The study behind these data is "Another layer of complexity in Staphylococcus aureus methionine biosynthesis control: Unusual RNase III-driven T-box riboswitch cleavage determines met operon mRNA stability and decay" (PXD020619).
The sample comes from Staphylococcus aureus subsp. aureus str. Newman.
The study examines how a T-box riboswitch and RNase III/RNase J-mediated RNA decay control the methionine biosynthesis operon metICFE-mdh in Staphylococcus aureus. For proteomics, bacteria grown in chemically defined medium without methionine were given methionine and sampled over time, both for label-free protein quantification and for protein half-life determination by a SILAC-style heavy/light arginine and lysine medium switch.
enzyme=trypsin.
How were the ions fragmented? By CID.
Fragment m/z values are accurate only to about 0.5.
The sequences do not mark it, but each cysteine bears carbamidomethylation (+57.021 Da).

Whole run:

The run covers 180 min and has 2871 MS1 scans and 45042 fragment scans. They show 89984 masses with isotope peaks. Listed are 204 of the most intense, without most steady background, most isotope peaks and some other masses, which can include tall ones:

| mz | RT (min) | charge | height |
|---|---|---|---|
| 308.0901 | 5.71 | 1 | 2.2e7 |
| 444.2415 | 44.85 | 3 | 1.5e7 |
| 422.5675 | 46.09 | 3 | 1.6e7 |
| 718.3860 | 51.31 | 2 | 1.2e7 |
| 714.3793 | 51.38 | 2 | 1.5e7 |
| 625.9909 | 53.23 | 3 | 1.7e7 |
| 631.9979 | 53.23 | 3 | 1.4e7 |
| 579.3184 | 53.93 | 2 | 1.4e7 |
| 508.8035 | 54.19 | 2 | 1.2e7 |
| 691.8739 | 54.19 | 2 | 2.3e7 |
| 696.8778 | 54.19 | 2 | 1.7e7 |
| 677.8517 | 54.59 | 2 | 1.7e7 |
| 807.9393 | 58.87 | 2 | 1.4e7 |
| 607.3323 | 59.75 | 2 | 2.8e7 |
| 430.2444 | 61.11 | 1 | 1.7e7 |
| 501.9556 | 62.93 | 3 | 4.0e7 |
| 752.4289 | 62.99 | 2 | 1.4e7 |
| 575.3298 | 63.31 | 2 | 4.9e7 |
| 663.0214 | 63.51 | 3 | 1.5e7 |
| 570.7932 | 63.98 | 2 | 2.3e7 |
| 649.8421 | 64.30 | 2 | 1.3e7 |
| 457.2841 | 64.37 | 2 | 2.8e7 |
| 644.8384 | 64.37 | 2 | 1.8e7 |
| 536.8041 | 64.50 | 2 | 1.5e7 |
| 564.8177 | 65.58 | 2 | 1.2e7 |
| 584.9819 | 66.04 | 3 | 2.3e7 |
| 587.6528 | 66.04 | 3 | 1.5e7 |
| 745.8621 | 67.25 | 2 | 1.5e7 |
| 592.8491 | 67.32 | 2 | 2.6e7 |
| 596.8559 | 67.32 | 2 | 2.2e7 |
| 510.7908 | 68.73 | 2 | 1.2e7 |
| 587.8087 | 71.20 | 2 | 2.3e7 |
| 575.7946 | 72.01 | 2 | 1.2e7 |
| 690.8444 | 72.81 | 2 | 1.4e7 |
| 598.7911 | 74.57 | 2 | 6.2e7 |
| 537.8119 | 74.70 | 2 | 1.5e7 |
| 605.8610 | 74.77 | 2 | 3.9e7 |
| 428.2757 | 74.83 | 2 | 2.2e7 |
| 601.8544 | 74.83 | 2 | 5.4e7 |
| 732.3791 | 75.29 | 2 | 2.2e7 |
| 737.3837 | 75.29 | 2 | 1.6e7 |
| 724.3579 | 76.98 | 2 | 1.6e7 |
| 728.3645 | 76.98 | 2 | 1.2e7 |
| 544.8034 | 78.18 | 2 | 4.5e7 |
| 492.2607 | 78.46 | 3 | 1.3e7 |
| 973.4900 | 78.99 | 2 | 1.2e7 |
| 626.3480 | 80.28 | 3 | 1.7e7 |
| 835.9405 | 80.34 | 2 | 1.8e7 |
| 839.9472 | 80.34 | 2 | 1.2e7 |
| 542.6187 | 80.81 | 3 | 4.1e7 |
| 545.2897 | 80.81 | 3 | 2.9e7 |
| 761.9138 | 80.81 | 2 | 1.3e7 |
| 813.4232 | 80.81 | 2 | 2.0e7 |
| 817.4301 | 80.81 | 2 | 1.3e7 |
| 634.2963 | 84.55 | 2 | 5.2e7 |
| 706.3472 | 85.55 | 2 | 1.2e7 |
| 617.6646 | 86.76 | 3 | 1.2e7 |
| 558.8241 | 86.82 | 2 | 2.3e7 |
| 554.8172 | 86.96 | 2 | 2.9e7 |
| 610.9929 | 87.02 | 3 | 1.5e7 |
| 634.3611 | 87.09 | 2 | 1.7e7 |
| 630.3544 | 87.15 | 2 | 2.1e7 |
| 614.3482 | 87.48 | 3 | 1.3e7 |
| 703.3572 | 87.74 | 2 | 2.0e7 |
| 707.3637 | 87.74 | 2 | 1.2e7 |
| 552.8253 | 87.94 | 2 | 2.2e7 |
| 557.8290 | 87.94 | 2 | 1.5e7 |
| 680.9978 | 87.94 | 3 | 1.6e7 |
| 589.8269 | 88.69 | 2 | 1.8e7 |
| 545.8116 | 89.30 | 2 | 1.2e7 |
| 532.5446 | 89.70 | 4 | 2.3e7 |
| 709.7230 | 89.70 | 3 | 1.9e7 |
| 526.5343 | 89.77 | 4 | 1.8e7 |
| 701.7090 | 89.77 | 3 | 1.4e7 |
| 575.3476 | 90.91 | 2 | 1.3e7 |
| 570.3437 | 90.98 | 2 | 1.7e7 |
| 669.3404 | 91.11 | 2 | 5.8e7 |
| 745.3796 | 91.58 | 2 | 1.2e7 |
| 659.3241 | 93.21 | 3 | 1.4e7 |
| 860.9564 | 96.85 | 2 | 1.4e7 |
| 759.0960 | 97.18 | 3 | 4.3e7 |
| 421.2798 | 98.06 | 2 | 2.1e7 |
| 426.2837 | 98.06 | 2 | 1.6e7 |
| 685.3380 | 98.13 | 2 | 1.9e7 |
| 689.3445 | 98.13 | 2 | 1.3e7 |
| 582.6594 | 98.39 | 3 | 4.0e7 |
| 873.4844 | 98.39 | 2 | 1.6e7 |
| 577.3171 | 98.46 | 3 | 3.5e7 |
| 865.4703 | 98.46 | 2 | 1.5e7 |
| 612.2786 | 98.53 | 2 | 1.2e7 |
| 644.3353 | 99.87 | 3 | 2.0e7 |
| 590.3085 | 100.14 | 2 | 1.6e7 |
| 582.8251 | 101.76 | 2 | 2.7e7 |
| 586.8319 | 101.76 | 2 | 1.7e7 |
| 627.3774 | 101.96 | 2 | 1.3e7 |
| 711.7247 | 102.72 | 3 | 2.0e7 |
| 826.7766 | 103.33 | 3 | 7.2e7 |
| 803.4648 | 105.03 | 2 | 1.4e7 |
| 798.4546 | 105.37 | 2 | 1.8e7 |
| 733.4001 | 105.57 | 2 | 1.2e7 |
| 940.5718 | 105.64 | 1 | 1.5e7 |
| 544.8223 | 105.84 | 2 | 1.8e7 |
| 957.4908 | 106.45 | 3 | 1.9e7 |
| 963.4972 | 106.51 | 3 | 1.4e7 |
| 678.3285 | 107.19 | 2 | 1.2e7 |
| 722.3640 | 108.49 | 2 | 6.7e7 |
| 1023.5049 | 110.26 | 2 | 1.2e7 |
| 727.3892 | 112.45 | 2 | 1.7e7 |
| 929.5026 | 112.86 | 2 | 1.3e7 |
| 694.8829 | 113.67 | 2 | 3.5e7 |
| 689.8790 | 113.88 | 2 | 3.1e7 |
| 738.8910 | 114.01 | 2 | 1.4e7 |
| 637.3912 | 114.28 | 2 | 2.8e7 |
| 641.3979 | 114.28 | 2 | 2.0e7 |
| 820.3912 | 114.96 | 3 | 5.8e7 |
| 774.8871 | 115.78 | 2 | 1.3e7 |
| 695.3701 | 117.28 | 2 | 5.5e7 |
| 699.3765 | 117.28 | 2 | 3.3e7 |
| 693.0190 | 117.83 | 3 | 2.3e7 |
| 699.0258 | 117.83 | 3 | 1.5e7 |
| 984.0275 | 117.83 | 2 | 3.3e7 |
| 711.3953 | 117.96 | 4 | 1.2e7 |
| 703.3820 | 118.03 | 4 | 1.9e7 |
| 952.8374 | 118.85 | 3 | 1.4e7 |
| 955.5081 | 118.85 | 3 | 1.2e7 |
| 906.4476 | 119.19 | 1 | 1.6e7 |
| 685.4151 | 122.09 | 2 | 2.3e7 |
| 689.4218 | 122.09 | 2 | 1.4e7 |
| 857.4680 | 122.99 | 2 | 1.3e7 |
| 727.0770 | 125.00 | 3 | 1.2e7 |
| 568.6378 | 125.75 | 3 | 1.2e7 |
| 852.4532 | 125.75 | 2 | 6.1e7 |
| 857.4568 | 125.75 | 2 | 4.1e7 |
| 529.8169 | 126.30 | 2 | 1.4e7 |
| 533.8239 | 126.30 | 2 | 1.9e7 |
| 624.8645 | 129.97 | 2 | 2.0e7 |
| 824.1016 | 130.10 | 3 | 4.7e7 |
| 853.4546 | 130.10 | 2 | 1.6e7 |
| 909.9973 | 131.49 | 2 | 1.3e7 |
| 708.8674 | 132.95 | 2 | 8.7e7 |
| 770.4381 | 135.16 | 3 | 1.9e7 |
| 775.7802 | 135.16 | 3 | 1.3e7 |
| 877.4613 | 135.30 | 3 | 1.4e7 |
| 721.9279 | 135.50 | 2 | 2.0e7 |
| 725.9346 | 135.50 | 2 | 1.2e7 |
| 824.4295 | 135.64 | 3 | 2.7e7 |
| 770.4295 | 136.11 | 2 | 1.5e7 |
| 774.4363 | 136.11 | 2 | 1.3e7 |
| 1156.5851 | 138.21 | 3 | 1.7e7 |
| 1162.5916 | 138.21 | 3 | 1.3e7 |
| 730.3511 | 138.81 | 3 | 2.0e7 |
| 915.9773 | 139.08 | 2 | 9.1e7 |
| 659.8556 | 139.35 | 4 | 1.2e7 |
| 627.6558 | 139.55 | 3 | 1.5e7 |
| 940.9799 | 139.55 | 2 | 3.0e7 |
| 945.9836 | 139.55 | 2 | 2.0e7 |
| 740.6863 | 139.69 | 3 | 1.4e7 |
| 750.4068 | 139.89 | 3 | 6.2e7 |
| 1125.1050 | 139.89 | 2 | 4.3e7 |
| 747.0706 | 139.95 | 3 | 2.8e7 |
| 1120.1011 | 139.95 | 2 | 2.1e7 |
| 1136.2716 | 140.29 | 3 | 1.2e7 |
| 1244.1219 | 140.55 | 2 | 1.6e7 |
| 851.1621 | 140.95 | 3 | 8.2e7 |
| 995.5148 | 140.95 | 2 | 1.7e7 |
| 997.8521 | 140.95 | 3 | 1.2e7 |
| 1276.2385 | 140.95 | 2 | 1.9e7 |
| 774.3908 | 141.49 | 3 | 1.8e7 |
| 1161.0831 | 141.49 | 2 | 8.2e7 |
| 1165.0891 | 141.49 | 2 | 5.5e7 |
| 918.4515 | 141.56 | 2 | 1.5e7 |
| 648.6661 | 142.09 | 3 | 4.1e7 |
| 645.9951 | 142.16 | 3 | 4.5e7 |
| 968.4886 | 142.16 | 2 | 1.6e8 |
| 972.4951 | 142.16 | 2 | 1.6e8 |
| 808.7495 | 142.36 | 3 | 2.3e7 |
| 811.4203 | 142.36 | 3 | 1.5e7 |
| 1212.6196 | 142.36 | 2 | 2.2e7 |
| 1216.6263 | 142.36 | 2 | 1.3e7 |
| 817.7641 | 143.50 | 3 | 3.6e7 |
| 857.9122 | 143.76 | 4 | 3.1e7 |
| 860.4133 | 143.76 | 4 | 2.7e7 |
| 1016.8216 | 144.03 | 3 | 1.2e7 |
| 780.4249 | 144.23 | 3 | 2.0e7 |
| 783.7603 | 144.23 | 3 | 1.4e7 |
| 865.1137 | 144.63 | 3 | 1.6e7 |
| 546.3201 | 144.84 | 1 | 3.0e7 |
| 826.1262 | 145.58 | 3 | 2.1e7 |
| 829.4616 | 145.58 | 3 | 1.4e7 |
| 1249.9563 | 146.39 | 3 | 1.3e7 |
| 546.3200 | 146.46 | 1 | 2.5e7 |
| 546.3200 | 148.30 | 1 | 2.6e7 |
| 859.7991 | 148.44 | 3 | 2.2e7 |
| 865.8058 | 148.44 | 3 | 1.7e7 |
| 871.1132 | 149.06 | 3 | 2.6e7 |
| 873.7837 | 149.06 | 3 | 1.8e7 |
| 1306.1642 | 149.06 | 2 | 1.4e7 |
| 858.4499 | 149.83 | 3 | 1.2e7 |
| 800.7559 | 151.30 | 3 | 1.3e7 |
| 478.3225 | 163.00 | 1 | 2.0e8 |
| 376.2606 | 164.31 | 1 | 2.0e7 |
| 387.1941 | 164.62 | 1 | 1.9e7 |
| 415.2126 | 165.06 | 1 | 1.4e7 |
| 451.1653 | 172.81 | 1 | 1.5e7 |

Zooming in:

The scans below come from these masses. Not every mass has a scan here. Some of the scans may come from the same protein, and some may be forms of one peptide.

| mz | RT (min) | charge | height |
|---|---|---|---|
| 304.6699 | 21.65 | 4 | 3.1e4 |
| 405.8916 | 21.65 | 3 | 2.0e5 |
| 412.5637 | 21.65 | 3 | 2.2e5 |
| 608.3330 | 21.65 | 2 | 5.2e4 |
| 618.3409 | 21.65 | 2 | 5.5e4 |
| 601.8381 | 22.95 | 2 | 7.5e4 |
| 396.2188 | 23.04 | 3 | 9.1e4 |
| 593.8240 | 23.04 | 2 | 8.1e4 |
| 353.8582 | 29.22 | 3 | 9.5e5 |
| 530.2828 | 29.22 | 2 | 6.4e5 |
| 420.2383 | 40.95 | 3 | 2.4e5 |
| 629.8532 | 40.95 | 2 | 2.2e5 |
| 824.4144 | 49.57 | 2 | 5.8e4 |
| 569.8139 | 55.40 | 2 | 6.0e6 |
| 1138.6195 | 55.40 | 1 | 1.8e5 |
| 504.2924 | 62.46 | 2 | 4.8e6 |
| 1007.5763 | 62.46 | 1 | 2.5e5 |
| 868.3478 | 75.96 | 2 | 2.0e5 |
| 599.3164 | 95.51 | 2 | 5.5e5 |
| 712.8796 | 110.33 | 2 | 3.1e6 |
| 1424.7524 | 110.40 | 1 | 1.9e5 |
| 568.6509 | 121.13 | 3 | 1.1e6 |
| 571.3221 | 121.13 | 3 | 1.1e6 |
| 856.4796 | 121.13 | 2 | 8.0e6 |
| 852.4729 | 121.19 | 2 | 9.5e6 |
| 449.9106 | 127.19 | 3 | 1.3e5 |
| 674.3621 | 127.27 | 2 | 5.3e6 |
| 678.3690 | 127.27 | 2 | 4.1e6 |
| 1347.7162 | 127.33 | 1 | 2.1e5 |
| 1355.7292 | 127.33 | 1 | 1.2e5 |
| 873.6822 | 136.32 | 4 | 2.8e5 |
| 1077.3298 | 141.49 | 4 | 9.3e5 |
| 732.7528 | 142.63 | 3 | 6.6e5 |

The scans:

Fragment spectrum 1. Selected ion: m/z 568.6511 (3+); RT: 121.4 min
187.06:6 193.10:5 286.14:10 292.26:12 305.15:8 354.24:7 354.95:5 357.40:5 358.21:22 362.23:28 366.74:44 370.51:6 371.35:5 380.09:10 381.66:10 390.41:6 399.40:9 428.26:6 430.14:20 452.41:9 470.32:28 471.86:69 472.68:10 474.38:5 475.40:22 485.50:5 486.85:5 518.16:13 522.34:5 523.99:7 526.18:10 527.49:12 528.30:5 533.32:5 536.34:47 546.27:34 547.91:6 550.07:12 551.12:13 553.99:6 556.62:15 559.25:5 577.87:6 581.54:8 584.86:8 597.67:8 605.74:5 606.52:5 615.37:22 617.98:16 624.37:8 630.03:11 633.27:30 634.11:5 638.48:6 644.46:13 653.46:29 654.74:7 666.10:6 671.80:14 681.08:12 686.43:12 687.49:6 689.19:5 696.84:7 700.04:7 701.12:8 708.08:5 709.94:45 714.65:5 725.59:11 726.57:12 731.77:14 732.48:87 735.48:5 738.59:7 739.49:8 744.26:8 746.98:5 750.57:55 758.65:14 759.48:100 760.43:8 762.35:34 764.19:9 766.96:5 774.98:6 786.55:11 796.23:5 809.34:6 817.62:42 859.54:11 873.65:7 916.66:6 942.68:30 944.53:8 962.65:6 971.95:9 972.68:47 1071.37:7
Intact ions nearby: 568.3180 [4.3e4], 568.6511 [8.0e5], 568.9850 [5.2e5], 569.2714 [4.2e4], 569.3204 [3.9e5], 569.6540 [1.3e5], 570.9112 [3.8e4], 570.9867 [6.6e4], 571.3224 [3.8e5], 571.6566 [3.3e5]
What it could be: {"SVVIAYEPIWAIGTGK": "high"}
From: Triosephosphate isomerase (tpiA, A6QF83)
Fragment matches: b3 at 286.14 | y3 at 305.15 | y4 at 362.23 | y7++ at 366.74 | b4 at 399.40 | b8++ at 430.14 | b5-H2O at 452.41 | b5 at 470.32 | y9++ at 471.86 | y5 at 475.40 | b9++ at 486.85 | y10++ at 536.34 | y6 at 546.27 | b11++ or b6-H2O at 615.37 | y11++ at 617.98 | b6 at 633.27 | b6 isotope at 634.11 | y12++ at 653.46 | b12++ at 671.80 | y13++ at 709.94 | y7 at 732.48 | y14-H2O++ or b14++ at 750.57 | y14++ at 759.48 | b7 at 762.35 | b8 at 859.54 | y9 at 942.68 | b9 at 972.68

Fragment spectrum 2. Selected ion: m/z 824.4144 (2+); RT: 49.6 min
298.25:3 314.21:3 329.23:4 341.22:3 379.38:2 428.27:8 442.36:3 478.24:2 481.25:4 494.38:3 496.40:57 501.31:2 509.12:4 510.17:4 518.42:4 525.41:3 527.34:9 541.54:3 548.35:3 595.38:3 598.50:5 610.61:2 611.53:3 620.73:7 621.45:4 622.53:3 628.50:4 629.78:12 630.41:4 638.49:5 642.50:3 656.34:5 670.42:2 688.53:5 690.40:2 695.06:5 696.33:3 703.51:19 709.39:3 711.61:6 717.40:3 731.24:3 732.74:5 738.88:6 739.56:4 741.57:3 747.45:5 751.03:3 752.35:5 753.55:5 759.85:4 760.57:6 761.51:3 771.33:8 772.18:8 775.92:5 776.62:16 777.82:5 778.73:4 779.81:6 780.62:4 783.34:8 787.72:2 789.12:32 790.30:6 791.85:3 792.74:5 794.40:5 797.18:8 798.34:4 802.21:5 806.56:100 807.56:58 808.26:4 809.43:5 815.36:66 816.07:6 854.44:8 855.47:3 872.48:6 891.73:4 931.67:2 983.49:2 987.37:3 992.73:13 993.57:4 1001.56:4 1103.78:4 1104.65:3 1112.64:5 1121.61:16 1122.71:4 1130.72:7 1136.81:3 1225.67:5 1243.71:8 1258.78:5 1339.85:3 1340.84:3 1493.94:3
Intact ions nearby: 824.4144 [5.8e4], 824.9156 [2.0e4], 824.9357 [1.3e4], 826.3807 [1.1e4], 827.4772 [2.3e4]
What it could be: {"ELFHETDEEINK(+8.01)K(+8.01)": "high"}
From: Triosephosphate isomerase (tpiA, A6QF83)
Fragment matches: y4 at 518.42 | b4 at 527.34 | a5 at 628.50 | y10++ or y5-H2O at 629.78 | b5-H2O at 638.49 | b5 at 656.34 | y11++ at 703.51 | b6-H2O at 739.56 | y6 at 776.62 | y6 isotope at 777.82 | p-H2O++ at 815.36 | b7-H2O at 854.44 | b7-H2O isotope at 855.47 | b7 at 872.48 | y7 at 891.73 | b8-H2O at 983.49 | y8 at 992.73 | y8 isotope at 993.57 | b8 at 1001.56 | y9-H2O at 1103.78 | b9-H2O at 1112.64 | y9 at 1121.61 | y9 isotope at 1122.71 | b9 at 1130.72 | b10-H2O at 1225.67 | b10 at 1243.71 | y10 at 1258.78 | b12 at 1493.94

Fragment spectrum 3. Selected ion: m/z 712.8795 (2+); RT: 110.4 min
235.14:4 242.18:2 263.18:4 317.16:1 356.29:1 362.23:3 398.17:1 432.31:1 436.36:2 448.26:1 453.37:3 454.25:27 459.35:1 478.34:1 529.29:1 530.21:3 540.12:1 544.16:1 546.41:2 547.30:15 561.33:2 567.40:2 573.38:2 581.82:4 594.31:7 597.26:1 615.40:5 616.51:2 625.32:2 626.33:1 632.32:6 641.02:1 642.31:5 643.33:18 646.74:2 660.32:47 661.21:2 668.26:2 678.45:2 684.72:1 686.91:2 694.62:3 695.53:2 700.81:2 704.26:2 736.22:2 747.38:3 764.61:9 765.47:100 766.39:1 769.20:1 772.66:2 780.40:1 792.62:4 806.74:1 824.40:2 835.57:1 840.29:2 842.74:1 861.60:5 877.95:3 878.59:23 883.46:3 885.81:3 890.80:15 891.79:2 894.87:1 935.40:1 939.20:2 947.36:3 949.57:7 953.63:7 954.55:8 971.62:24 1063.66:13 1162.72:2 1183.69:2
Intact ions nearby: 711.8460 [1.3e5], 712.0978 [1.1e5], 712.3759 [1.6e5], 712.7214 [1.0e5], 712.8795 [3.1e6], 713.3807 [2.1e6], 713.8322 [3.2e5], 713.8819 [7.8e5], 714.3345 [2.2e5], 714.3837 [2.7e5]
What it could be: {"DFVNALPTLPDSK(+8.01)": "high"}
From: Triosephosphate isomerase (tpiA, A6QF83)
Fragment matches: a2 at 235.14 | y2 at 242.18 | b2 at 263.18 | b3 at 362.23 | y4 at 454.25 | b5-NH3 at 530.21 | b5 at 547.30 | y11++ at 581.82 | b6-H2O at 642.31 | b6-NH3 at 643.33 | b6 at 660.32 | b6 isotope at 661.21 | y7-H2O at 747.38 | y7 at 765.47 | y7 isotope at 766.39 | y8-NH3 at 861.60 | y8 at 878.59 | y9 at 949.57 | b9-H2O at 953.63 | b9-NH3 at 954.55 | b9 at 971.62 | y10 at 1063.66

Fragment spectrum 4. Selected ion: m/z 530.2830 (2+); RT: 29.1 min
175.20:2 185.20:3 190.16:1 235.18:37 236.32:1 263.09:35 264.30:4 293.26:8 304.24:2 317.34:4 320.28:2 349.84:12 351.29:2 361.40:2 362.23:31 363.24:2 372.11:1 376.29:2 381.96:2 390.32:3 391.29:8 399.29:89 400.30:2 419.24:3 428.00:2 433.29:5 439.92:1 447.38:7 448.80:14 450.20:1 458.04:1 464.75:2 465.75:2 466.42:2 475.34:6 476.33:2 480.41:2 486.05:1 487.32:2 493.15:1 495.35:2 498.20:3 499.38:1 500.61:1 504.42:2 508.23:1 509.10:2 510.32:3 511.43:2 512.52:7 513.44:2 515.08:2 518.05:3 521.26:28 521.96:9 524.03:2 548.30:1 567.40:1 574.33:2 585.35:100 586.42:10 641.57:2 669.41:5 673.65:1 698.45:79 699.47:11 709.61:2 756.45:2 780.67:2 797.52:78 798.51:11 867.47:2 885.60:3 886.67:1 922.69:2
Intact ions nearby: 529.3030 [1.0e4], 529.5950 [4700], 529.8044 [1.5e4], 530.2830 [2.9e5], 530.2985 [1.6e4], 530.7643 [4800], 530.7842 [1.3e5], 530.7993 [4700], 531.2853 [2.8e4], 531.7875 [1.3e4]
What it could be: {"YVVIGHSER": "high"}
From: Triosephosphate isomerase (tpiA, A6QF83)
Fragment matches: a2 at 235.18 | b2 at 263.09 | y5++ at 293.26 | y2 at 304.24 | y6++ at 349.84 | b3 at 362.23 | b3 isotope at 363.24 | y3 at 391.29 | y7++ at 399.29 | a4 at 447.38 | y8++ at 448.80 | b4 at 475.34 | b4 isotope at 476.33 | y4-H2O at 510.32 | p-H2O++ at 521.26 | y5 at 585.35 | y5 isotope at 586.42 | b6 at 669.41 | y6 at 698.45 | y6 isotope at 699.47 | b7 at 756.45 | y7 at 797.52 | y7 isotope at 798.51 | b8 at 885.60 | b8 isotope at 886.67

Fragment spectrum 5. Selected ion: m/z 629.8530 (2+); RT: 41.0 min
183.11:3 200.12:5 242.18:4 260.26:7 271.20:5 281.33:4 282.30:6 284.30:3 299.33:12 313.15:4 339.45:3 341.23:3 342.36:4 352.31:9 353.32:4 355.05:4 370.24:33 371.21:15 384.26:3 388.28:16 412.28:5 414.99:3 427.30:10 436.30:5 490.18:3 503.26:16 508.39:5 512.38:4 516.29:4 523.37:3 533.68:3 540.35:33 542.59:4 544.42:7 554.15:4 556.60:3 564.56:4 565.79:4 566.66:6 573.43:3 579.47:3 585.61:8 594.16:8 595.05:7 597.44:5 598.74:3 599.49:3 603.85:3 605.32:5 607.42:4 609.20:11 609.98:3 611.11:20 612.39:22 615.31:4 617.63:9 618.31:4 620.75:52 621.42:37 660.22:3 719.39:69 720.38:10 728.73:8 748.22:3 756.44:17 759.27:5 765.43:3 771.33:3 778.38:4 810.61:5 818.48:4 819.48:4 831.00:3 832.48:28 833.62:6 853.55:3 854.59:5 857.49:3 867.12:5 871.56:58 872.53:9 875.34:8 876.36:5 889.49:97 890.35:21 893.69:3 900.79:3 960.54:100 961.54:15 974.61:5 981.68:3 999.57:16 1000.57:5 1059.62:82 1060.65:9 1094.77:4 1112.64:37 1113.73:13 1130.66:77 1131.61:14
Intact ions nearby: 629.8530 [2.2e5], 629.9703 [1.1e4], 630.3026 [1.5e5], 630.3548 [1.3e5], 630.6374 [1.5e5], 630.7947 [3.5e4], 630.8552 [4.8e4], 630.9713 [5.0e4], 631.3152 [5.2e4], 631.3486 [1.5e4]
What it could be: {"KAVAGLSEDQLK": "high"}
From: Triosephosphate isomerase (tpiA, A6QF83)
Fragment matches: b2-NH3 at 183.11 | b2 at 200.12 | y2-H2O at 242.18 | y2 at 260.26 | b3-H2O at 281.33 | b3-NH3 at 282.30 | b3 at 299.33 | a4 at 342.36 | b4-H2O at 352.31 | b4 at 370.24 | y3 at 388.28 | b5 at 427.30 | y4 at 503.26 | a6 at 512.38 | b6-NH3 at 523.37 | b6 at 540.35 | y5-NH3 at 615.31 | p-H2O++ at 620.75 | y6 at 719.39 | y6 isotope at 720.38 | b8 at 756.44 | y7 at 832.48 | y7 isotope at 833.62 | b9-H2O at 853.55 | b9 at 871.56 | b9 isotope at 872.53 | y8 at 889.49 | y8 isotope at 890.35 | y9 at 960.54 | y9 isotope at 961.54 | b10 at 999.57 | b10 isotope at 1000.57 | y10 at 1059.62 | y10 isotope at 1060.65 | b11 at 1112.64 | b11 isotope at 1113.73 | y11 at 1130.66 | y11 isotope at 1131.61

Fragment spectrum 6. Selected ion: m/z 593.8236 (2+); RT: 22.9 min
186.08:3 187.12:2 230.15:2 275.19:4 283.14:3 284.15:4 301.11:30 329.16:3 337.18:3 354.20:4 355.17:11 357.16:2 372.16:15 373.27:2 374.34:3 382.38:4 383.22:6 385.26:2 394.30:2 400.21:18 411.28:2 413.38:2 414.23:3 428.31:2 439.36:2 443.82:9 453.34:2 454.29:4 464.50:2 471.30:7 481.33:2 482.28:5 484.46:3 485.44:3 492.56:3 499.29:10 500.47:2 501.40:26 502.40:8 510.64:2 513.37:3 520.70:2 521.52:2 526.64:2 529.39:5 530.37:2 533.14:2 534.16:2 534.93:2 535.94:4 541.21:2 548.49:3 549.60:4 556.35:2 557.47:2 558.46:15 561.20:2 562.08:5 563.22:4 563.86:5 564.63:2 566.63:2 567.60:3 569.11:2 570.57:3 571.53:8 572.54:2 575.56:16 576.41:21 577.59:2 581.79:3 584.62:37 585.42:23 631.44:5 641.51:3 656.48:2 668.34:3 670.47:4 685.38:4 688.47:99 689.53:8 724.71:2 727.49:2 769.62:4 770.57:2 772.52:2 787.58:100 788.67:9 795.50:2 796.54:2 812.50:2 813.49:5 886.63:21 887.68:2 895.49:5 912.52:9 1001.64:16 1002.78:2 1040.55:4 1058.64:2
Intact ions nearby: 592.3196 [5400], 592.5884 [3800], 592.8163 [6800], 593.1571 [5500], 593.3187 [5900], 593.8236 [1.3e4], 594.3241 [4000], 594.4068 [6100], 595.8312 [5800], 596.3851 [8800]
What it could be: {"ANDVVGEQVKK": "high"}
From: Triosephosphate isomerase (tpiA, A6QF83)
Fragment matches: b2 at 186.08 | y2 at 275.19 | b3-H2O at 283.14 | b3-NH3 at 284.15 | b3 at 301.11 | a4 at 372.16 | y3 at 374.34 | b4-NH3 at 383.22 | y7++ at 394.30 | b4 at 400.21 | y8++ at 443.82 | a5 at 471.30 | b5-NH3 at 482.28 | y4-H2O at 484.46 | y4-NH3 at 485.44 | b5 at 499.29 | b5 isotope at 500.47 | y9++ at 501.40 | y4 at 502.40 | b6 at 556.35 | y10++ at 558.46 | p-H2O++ at 584.62 | y5 at 631.44 | b7-NH3 at 668.34 | y6-H2O at 670.47 | b7 at 685.38 | y6 at 688.47 | y6 isotope at 689.53 | y7 at 787.58 | y7 isotope at 788.67 | b8 at 813.49 | y8 at 886.63 | y8 isotope at 887.68 | b9-NH3 at 895.49 | b9 at 912.52 | y9 at 1001.64 | y9 isotope at 1002.78 | b10 at 1040.55

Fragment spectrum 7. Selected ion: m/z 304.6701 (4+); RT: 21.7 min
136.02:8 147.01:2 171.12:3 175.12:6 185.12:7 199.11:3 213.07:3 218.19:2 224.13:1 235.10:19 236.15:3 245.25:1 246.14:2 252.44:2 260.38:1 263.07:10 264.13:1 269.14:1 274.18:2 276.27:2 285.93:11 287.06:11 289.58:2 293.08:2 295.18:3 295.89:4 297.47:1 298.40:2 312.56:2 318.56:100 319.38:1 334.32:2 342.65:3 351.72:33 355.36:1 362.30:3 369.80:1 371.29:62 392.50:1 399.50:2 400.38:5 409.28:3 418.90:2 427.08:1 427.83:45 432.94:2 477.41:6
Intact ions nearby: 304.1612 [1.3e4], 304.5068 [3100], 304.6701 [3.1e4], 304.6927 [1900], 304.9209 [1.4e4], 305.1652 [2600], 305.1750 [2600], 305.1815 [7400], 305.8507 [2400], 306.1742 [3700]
Compared with scan 4, the neutral mass is about 156.10 Da heavier. Recurring here: scan 4's b2. Shifted by that mass, divided by the ion's charge: scan 4's y5++ to 371.29 (y6++ here), y6++ to 427.83 (y7++ here), y7++ to 477.41 (y8++ here).
What it could be: {"YVVIGHSERR": "high"}
From: Triosephosphate isomerase (tpiA, A6QF83)
Fragment matches: y1 at 175.12 | a2 at 235.10 | b2 at 263.07 | y7+++ at 285.93 | y8+++ at 318.56 | y5++ at 342.65 | y9+++ at 351.72 | y6++ at 371.29 | y7++ at 427.83 | y8++ at 477.41

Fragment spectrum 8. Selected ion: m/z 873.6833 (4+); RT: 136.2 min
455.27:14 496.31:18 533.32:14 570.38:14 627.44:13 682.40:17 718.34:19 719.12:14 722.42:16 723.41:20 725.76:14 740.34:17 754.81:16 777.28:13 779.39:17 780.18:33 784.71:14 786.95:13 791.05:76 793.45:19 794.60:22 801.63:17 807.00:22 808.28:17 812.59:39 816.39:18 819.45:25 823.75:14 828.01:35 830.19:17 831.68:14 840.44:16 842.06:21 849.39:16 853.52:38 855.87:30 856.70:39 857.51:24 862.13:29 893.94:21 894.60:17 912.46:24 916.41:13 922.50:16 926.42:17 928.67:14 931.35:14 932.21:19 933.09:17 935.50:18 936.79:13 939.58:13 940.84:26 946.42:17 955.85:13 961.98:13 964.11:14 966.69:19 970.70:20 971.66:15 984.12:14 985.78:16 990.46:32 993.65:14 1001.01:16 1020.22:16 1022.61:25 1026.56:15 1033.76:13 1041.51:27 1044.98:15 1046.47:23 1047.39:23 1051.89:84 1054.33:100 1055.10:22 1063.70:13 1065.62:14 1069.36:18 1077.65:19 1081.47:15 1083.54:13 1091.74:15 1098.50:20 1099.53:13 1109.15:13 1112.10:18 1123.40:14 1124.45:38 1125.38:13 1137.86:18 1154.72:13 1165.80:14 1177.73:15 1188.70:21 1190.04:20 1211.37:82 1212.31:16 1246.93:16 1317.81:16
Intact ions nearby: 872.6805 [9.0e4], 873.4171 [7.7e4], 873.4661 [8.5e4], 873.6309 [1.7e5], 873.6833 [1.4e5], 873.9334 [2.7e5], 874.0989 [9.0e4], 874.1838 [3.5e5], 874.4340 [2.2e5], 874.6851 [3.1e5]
What it could be: {"AQGLEIGAQNTYFEDNGAFTGETSPVALADLGVK(+8.01)": "medium"}
From: Triosephosphate isomerase (tpiA, A6QF83), if the peptide is right
Fragment matches: b8-H2O at 722.42 | y7 or b8-NH3 at 723.41 | b8 at 740.34 | y8 at 794.60 | y20++ at 985.78 | y10 at 990.46 | b11-H2O at 1065.62 | y11 at 1077.65 | b11 at 1083.54

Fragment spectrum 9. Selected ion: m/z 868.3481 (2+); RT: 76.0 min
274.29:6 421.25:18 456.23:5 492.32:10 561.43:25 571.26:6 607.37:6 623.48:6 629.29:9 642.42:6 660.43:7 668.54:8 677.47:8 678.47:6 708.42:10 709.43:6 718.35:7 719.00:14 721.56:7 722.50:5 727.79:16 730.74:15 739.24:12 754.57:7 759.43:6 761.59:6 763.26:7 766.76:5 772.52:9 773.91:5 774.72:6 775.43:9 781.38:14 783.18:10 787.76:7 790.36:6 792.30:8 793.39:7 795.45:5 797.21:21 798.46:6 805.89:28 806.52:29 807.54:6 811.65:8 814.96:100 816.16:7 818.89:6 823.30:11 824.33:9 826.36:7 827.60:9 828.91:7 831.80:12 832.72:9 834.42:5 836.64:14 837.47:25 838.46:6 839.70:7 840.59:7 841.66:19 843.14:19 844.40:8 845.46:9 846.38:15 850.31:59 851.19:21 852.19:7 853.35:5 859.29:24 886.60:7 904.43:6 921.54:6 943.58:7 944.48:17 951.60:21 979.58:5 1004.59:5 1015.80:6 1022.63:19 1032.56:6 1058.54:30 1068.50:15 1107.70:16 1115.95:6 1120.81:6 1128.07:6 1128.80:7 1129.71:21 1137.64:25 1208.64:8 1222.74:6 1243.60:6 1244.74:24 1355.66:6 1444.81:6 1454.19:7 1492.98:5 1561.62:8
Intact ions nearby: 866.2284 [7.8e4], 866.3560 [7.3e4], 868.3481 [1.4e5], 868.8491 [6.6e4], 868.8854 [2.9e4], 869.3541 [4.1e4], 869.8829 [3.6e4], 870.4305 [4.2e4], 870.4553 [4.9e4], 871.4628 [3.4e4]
What it could be: {"SSTSEDANEM(+15.99)CSFVR": "high"}
From: a variant or close relative of Triosephosphate isomerase (tpiA, A6QF83)
Fragment matches: y2 at 274.29 | y3 at 421.25 | b5 at 492.32 | b6 at 607.37 | b7-H2O at 660.43 | y5 at 668.54 | b8-NH3 at 775.43 | y13++ at 781.38 | b8 at 792.30 | p-H2O++ at 859.29 | b9-NH3 at 904.43 | b9 at 921.54 | y7 at 944.48 | y8 at 1058.54 | b10 at 1068.50 | y9 at 1129.71 | y10 at 1244.74 | y11-H2O at 1355.66

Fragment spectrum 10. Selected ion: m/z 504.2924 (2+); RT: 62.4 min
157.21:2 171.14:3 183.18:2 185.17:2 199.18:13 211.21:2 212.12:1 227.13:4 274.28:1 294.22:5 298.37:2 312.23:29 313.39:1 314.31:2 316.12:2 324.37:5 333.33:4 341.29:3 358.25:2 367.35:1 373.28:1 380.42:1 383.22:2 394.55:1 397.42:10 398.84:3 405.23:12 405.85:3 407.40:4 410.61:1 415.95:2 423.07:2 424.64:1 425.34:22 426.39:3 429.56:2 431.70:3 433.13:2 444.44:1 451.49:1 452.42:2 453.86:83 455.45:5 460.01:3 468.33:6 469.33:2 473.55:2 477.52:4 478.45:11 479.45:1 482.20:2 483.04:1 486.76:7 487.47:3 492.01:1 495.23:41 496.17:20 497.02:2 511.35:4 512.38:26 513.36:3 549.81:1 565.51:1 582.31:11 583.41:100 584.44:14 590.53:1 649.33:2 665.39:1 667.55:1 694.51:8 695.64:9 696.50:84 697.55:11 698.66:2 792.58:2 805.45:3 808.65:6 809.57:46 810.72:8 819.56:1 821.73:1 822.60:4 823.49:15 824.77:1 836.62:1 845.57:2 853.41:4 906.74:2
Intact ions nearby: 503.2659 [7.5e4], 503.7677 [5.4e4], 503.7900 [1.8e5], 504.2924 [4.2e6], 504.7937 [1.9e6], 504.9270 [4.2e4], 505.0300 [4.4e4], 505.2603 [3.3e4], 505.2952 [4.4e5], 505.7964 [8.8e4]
What it could be: {"TPIIAGNWK(+8.01)": "high"}
From: Triosephosphate isomerase (tpiA, A6QF83)
Fragment matches: a2 at 171.14 | b2 at 199.18 | b3-H2O at 294.22 | b3 at 312.23 | y2 at 341.29 | a4 at 397.42 | y7++ at 405.23 | b4-H2O at 407.40 | b4 at 425.34 | b4 isotope at 426.39 | y8++ at 453.86 | y3 at 455.45 | b5-H2O at 478.45 | b5-H2O isotope at 479.45 | p-H2O++ at 495.23 | y4 at 512.38 | y4 isotope at 513.36 | y5 at 583.41 | y5 isotope at 584.44 | y6 at 696.50 | y6 isotope at 697.55 | y7 at 809.57 | y7 isotope at 810.72 | b8 at 853.41 | y8 at 906.74

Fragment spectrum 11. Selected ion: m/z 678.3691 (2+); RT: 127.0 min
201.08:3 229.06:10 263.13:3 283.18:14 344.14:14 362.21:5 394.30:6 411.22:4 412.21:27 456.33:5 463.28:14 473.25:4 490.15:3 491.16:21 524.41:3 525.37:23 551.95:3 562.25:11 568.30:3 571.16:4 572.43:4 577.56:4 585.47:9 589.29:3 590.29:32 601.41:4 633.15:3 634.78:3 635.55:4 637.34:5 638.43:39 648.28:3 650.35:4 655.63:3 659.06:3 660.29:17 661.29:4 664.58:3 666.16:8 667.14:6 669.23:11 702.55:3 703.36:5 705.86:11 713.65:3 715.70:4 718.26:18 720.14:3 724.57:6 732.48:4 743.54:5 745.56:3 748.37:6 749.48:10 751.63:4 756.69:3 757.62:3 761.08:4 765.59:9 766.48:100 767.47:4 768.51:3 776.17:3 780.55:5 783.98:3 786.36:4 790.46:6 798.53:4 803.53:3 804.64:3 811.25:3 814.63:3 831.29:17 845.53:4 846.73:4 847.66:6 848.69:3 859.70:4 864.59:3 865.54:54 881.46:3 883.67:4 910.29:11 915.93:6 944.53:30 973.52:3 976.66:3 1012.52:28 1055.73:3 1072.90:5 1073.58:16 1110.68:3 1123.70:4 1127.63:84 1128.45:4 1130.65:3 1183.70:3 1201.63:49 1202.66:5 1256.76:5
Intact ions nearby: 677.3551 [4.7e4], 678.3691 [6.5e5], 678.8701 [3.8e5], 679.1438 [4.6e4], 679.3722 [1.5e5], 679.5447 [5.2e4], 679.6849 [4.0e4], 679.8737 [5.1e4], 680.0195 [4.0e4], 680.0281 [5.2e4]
What it could be: {"VEDFVQLLEGAK(+8.01)": "high"}
From: Triosephosphate isomerase (tpiA, A6QF83)
Fragment matches: a2 at 201.08 | b2 at 229.06 | y3 at 283.18 | b3 at 344.14 | y4-H2O at 394.30 | y4 at 412.21 | a4 at 463.28 | b4-H2O at 473.25 | b4 at 491.16 | y5 at 525.37 | a5 at 562.25 | b5 at 590.29 | y6 at 638.43 | p-H2O++ at 669.23 | b6 at 718.26 | y7-H2O at 748.37 | y7-NH3 at 749.48 | y7 at 766.48 | y7 isotope at 767.47 | b7 at 831.29 | y8 at 865.54 | b8 at 944.53 | y9 at 1012.52 | b9 at 1073.58 | y10-NH3 at 1110.68 | y10 at 1127.63 | y10 isotope at 1128.45 | b10 at 1130.65 | b11-H2O at 1183.70 | b11 at 1201.63 | b11 isotope at 1202.66 | y11 at 1256.76

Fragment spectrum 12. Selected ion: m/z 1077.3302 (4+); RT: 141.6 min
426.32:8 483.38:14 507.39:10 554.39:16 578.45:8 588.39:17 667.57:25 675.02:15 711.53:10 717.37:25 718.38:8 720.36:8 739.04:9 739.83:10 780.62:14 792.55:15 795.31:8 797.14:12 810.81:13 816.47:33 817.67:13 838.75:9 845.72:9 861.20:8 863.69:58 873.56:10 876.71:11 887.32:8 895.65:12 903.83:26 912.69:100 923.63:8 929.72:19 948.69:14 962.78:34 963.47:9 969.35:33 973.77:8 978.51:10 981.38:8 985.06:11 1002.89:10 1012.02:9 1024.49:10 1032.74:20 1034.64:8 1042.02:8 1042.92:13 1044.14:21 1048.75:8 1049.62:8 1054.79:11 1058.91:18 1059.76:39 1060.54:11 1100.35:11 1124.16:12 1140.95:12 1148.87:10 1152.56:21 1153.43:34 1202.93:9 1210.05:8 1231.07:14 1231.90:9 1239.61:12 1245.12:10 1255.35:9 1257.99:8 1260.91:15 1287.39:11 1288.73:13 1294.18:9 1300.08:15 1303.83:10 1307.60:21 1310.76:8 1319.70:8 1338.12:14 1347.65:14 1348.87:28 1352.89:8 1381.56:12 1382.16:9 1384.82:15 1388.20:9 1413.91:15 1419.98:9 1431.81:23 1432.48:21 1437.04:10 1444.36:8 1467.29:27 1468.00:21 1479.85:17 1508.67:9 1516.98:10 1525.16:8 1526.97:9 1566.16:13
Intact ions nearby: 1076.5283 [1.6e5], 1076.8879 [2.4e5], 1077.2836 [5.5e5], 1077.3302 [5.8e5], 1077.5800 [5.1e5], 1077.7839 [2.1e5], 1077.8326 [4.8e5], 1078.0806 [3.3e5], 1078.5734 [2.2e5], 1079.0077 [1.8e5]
What it could be: {"TVQEAK(+8.01)DFVNALPTLPDSK(+8.01)EVESVICAPAIQLDALTTAVK(+8.01)": "low"}
From: Triosephosphate isomerase (tpiA, A6QF83), if the peptide is right
Fragment matches: y4 at 426.32 | y7 or b13++ at 711.53 | y27+++ at 962.78 | b24++ or b12-NH3 at 1307.60 | y13 at 1348.87 | y14 at 1419.98 | b26++ at 1444.36 | b27++ at 1479.85

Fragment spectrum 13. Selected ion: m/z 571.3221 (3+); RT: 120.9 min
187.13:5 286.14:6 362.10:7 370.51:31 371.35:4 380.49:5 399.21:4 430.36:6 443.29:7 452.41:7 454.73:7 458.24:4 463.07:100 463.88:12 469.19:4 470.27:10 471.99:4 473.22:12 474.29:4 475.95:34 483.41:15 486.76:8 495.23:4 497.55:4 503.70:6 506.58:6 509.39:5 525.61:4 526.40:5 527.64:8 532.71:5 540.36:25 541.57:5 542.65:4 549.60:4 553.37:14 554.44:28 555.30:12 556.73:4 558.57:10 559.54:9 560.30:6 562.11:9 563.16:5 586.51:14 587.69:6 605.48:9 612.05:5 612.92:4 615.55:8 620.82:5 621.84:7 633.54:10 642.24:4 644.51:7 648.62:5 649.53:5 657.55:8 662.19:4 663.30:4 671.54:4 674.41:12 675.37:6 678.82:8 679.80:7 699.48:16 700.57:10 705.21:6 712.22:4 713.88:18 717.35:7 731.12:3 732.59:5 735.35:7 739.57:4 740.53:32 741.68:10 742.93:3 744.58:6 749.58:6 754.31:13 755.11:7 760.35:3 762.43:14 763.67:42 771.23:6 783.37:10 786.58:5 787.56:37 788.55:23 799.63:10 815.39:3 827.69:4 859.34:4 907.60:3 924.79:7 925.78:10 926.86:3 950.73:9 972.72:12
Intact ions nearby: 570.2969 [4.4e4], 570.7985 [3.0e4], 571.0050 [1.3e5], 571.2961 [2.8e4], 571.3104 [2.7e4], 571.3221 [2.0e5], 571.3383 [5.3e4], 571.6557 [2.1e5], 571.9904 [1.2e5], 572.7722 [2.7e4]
Against scan 1, this peptide measures about 8.01 Da heavier. Recurring here: that scan's b5, b6, b7, b9 and b9++. Moved by the same mass: scan 1's y4 to 370.51, y5 to 483.41, y6 to 554.44, y7 to 740.53, y9 to 950.73.
What it could be: {"SVVIAYEPIWAIGTGK(+8.01)": "high"}
From: Triosephosphate isomerase (tpiA, A6QF83)
Fragment matches: b2 at 187.13 | y4 at 370.51 | y4 isotope at 371.35 | b5-H2O at 452.41 | b5 at 470.27 | y9++ at 475.95 | y5 at 483.41 | b9++ at 486.76 | y10++ at 540.36 | y6 at 554.44 | y6 isotope at 555.30 | a6 at 605.48 | b6 at 633.54 | y12++ at 657.55 | y13++ at 713.88 | y7 at 740.53 | y7 isotope at 741.68 | b7 at 762.43 | y14++ at 763.67 | y9 at 950.73 | b9 at 972.72

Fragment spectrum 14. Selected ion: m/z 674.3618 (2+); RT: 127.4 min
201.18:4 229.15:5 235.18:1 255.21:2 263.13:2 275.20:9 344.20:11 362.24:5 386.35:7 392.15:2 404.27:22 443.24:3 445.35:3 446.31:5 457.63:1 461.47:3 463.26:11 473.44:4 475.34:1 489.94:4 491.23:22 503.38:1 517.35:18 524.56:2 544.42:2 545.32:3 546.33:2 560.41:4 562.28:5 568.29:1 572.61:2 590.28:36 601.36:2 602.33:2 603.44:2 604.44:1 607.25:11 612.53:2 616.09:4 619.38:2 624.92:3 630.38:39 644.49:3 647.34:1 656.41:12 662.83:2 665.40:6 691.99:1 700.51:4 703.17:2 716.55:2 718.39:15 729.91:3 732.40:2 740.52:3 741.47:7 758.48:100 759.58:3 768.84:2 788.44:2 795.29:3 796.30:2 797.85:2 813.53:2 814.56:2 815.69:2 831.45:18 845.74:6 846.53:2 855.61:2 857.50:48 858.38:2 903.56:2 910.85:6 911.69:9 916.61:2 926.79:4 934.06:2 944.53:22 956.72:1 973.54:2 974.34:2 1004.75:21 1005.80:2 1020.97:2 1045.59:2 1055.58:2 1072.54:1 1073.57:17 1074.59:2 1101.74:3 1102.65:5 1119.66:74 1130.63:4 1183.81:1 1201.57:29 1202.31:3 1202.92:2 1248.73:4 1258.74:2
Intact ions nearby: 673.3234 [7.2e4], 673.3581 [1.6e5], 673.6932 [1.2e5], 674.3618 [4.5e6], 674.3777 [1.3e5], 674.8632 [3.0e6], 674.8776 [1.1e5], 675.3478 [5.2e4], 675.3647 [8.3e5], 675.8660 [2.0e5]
Compared with scan 11, this peptide measures about 8.01 Da lighter. The peaks in common include scan 11's b4, b5, b6, b7, b8, b9, b10 and b11. Shifted by that mass: that scan's y3 to 275.20, y4 to 404.27, y5 to 517.35, y6 to 630.38, y7 to 758.48.
What it could be: {"VEDFVQLLEGAK": "high"}
From: Triosephosphate isomerase (tpiA, A6QF83)
Fragment matches: b2 at 229.15 | y3 at 275.20 | b3 at 344.20 | y4 at 404.27 | a4 at 463.26 | b4 at 491.23 | y5 at 517.35 | y10++ at 560.41 | a5 at 562.28 | b5 at 590.28 | y11++ at 624.92 | y6 at 630.38 | p-H2O++ at 665.40 | b6-H2O at 700.51 | b6 at 718.39 | y7-H2O at 740.52 | y7-NH3 at 741.47 | y7 at 758.48 | y7 isotope at 759.58 | b7 at 831.45 | y8 at 857.50 | y8 isotope at 858.38 | b8 at 944.53 | y9 at 1004.75 | y9 isotope at 1005.80 | b9-H2O at 1055.58 | b9 at 1073.57 | b9 isotope at 1074.59 | y10 at 1119.66 | b10 at 1130.63 | b11 at 1201.57 | y11 at 1248.73

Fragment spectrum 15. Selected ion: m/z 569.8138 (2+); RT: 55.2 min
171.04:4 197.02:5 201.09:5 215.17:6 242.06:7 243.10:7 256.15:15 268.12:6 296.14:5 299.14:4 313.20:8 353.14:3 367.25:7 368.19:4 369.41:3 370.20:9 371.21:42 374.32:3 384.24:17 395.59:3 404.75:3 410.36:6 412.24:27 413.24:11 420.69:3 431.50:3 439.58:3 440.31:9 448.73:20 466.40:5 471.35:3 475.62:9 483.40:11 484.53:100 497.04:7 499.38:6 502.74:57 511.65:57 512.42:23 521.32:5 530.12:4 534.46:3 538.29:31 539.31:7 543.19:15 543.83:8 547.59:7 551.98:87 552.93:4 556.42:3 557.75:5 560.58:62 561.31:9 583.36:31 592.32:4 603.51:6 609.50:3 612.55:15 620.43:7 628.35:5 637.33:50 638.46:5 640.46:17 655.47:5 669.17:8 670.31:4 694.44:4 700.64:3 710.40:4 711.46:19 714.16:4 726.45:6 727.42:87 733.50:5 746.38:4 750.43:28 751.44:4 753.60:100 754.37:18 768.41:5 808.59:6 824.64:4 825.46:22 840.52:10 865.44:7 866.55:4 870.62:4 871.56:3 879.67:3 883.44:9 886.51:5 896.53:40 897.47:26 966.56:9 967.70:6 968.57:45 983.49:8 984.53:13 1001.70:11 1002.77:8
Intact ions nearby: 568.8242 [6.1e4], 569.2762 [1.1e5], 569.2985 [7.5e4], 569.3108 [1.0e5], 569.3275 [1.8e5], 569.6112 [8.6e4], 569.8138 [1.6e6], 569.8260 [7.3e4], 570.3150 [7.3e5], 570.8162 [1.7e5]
What it could be: {"AVAGLSEDQLK(+8.01)": "high"}
From: Triosephosphate isomerase (tpiA, A6QF83)
Fragment matches: b2 at 171.04 | b3 at 242.06 | y2 at 268.12 | b4 at 299.14 | b5 at 412.24 | b6 at 499.38 | p-H2O++ at 560.58 | b7 at 628.35 | y5 at 640.46 | y6-NH3 at 710.40 | y6 at 727.42 | y7 at 840.52 | b10-H2O at 966.56 | b10-H2O isotope at 967.70 | y9 at 968.57 | b10 at 984.53

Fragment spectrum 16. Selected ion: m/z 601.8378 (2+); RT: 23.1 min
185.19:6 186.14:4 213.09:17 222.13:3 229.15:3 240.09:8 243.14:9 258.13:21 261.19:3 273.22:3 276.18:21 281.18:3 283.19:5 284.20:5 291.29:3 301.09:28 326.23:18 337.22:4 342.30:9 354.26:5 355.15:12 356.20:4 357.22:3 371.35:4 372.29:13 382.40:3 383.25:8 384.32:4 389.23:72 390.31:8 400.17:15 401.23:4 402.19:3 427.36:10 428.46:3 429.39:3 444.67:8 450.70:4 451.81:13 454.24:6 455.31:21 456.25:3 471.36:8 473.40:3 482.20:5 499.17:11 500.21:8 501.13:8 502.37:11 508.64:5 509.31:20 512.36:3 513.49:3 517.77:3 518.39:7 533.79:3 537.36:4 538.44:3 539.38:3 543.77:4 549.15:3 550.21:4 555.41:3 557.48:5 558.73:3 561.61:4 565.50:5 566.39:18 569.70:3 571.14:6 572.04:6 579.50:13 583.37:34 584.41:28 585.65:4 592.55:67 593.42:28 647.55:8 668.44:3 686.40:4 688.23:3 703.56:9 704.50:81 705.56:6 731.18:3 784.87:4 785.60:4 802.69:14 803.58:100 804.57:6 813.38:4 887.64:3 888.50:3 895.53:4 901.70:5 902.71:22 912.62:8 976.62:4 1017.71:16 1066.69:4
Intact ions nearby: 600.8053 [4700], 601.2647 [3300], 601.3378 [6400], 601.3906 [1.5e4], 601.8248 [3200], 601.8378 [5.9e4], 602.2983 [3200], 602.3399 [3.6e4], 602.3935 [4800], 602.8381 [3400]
Against scan 6, this peptide measures about 16.03 Da heavier. Shared peaks include scan 6's b3, b4, b5, b8 and b9. Shifted by that mass: that scan's y2 to 291.29, y4 to 518.39, y5 to 647.55, y6 to 704.50, y7 to 803.58.
What it could be: {"ANDVVGEQVK(+8.01)K(+8.01)": "high"}
From: Triosephosphate isomerase (tpiA, A6QF83)
Fragment matches: b3-H2O at 283.19 | b3-NH3 at 284.20 | y2 at 291.29 | b3 at 301.09 | a4 or y3-H2O at 372.29 | b4-NH3 at 383.25 | b4 at 400.17 | b4 isotope at 401.23 | y8++ at 451.81 | a5 at 471.36 | b5-NH3 at 482.20 | b5 at 499.17 | y9++ at 509.31 | y4 at 518.39 | b6-NH3 at 539.38 | y10++ at 566.39 | p-H2O++ at 592.55 | y5 at 647.55 | b7-NH3 at 668.44 | y6 at 704.50 | y6 isotope at 705.56 | y7 at 803.58 | y7 isotope at 804.57 | b8 at 813.38 | b9-NH3 at 895.53 | y8 at 902.71 | b9 at 912.62 | y9 at 1017.71

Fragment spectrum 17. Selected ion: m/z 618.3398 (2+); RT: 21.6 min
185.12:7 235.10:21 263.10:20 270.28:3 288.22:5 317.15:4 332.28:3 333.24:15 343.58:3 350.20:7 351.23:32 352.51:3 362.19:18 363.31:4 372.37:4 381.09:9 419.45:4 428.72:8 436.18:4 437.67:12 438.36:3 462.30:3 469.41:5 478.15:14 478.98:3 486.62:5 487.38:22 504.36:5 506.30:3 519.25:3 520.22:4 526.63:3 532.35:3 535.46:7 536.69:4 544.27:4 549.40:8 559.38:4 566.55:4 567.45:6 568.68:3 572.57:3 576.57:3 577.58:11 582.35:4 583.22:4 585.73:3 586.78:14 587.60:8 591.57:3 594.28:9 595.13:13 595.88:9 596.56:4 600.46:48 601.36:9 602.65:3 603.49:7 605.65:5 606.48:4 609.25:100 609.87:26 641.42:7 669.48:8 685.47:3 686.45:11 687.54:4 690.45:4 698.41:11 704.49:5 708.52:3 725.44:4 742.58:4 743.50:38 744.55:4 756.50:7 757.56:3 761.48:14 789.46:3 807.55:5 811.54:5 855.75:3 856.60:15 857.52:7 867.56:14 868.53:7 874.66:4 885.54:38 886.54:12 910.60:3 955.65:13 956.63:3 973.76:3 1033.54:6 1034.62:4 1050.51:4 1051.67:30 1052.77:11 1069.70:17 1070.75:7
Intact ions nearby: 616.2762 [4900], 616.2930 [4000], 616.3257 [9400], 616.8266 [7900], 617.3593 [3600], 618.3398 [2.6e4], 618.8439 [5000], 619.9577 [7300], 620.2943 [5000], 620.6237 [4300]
Against scan 7, this peptide measures about 20.01 Da heavier. Shared peaks include scan 7's b2. Moved by the same mass, divided by the ion's charge: that scan's y6++ to 381.09, y7++ to 437.67, y8++ to 487.38.
What it could be: {"YVVIGHSER(+10.01)R(+10.01)": "high"}
From: Triosephosphate isomerase (tpiA, A6QF83)
Fragment matches: y1 at 185.12 | a2 at 235.10 | b2 at 263.10 | y2-H2O at 333.24 | y2 at 351.23 | b3 at 362.19 | b3 isotope at 363.31 | y6++ at 381.09 | y7++ at 437.67 | y3-H2O at 462.30 | y8++ at 487.38 | b5 at 532.35 | y4 at 567.45 | p-H2O++ at 609.25 | b6 at 669.48 | y5-H2O at 686.45 | y5-H2O isotope at 687.54 | y5 at 704.49 | b7 at 756.50 | b7 isotope at 757.56 | y6 at 761.48 | y7-H2O at 856.60 | b8-H2O at 867.56 | b8-H2O isotope at 868.53 | y7 at 874.66 | b8 at 885.54 | b8 isotope at 886.54 | y8-H2O at 955.65 | b9-H2O at 1033.54 | b9 at 1051.67 | b9 isotope at 1052.77

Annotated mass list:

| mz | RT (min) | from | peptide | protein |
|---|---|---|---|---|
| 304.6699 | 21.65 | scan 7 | YVVIGHSERR | tpiA |
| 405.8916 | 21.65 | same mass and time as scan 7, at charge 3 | YVVIGHSERR | tpiA |
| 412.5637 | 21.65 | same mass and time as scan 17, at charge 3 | YVVIGHSER(+10.01)R(+10.01) | tpiA |
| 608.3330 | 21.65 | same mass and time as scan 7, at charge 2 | YVVIGHSERR | tpiA |
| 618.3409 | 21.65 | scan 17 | YVVIGHSER(+10.01)R(+10.01) | tpiA |
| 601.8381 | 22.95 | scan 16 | ANDVVGEQVK(+8.01)K(+8.01) | tpiA |
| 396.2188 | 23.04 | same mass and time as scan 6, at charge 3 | ANDVVGEQVKK | tpiA |
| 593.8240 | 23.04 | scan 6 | ANDVVGEQVKK | tpiA |
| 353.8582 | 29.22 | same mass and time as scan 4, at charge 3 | YVVIGHSER | tpiA |
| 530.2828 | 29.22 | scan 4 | YVVIGHSER | tpiA |
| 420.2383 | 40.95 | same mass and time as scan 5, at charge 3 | KAVAGLSEDQLK | tpiA |
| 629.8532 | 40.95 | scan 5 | KAVAGLSEDQLK | tpiA |
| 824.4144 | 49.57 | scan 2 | ELFHETDEEINK(+8.01)K(+8.01) | tpiA |
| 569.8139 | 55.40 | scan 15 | AVAGLSEDQLK(+8.01) | tpiA |
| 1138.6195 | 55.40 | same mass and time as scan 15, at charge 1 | AVAGLSEDQLK(+8.01) | tpiA |
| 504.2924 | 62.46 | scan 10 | TPIIAGNWK(+8.01) | tpiA |
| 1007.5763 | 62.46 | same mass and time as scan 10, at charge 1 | TPIIAGNWK(+8.01) | tpiA |
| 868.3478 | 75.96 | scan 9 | SSTSEDANEM(+15.99)CSFVR | a variant or close relative of tpiA |
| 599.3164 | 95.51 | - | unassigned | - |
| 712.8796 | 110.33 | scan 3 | DFVNALPTLPDSK(+8.01) | tpiA |
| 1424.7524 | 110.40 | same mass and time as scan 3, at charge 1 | DFVNALPTLPDSK(+8.01) | tpiA |
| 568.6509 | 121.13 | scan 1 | SVVIAYEPIWAIGTGK | tpiA |
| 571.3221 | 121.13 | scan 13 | SVVIAYEPIWAIGTGK(+8.01) | tpiA |
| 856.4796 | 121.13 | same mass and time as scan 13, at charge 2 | SVVIAYEPIWAIGTGK(+8.01) | tpiA |
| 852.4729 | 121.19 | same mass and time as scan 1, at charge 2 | SVVIAYEPIWAIGTGK | tpiA |
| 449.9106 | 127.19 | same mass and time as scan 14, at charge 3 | VEDFVQLLEGAK | tpiA |
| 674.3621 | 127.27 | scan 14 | VEDFVQLLEGAK | tpiA |
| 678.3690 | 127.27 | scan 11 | VEDFVQLLEGAK(+8.01) | tpiA |
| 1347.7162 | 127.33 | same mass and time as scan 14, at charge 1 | VEDFVQLLEGAK | tpiA |
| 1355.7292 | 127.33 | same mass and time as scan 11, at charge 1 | VEDFVQLLEGAK(+8.01) | tpiA |
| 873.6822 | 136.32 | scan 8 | AQGLEIGAQNTYFEDNGAFTGETSPVALADLGVK(+8.01) (uncertain) | tpiA, if the peptide is right |
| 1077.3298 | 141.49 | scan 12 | TVQEAK(+8.01)DFVNALPTLPDSK(+8.01)EVESVICAPAIQLDALTTAVK(+8.01) (only a guess) | tpiA, if the peptide is right |
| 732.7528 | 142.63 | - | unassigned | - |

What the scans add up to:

- Scans 1, 2, 3, 4, 5, 6, 7, 9, 10, 11, 13, 14, 15, 16 and 17: 11 peptides of Triosephosphate isomerase (tpiA, A6QF83) or of its close relatives. Scans 8 and 12 may belong here too.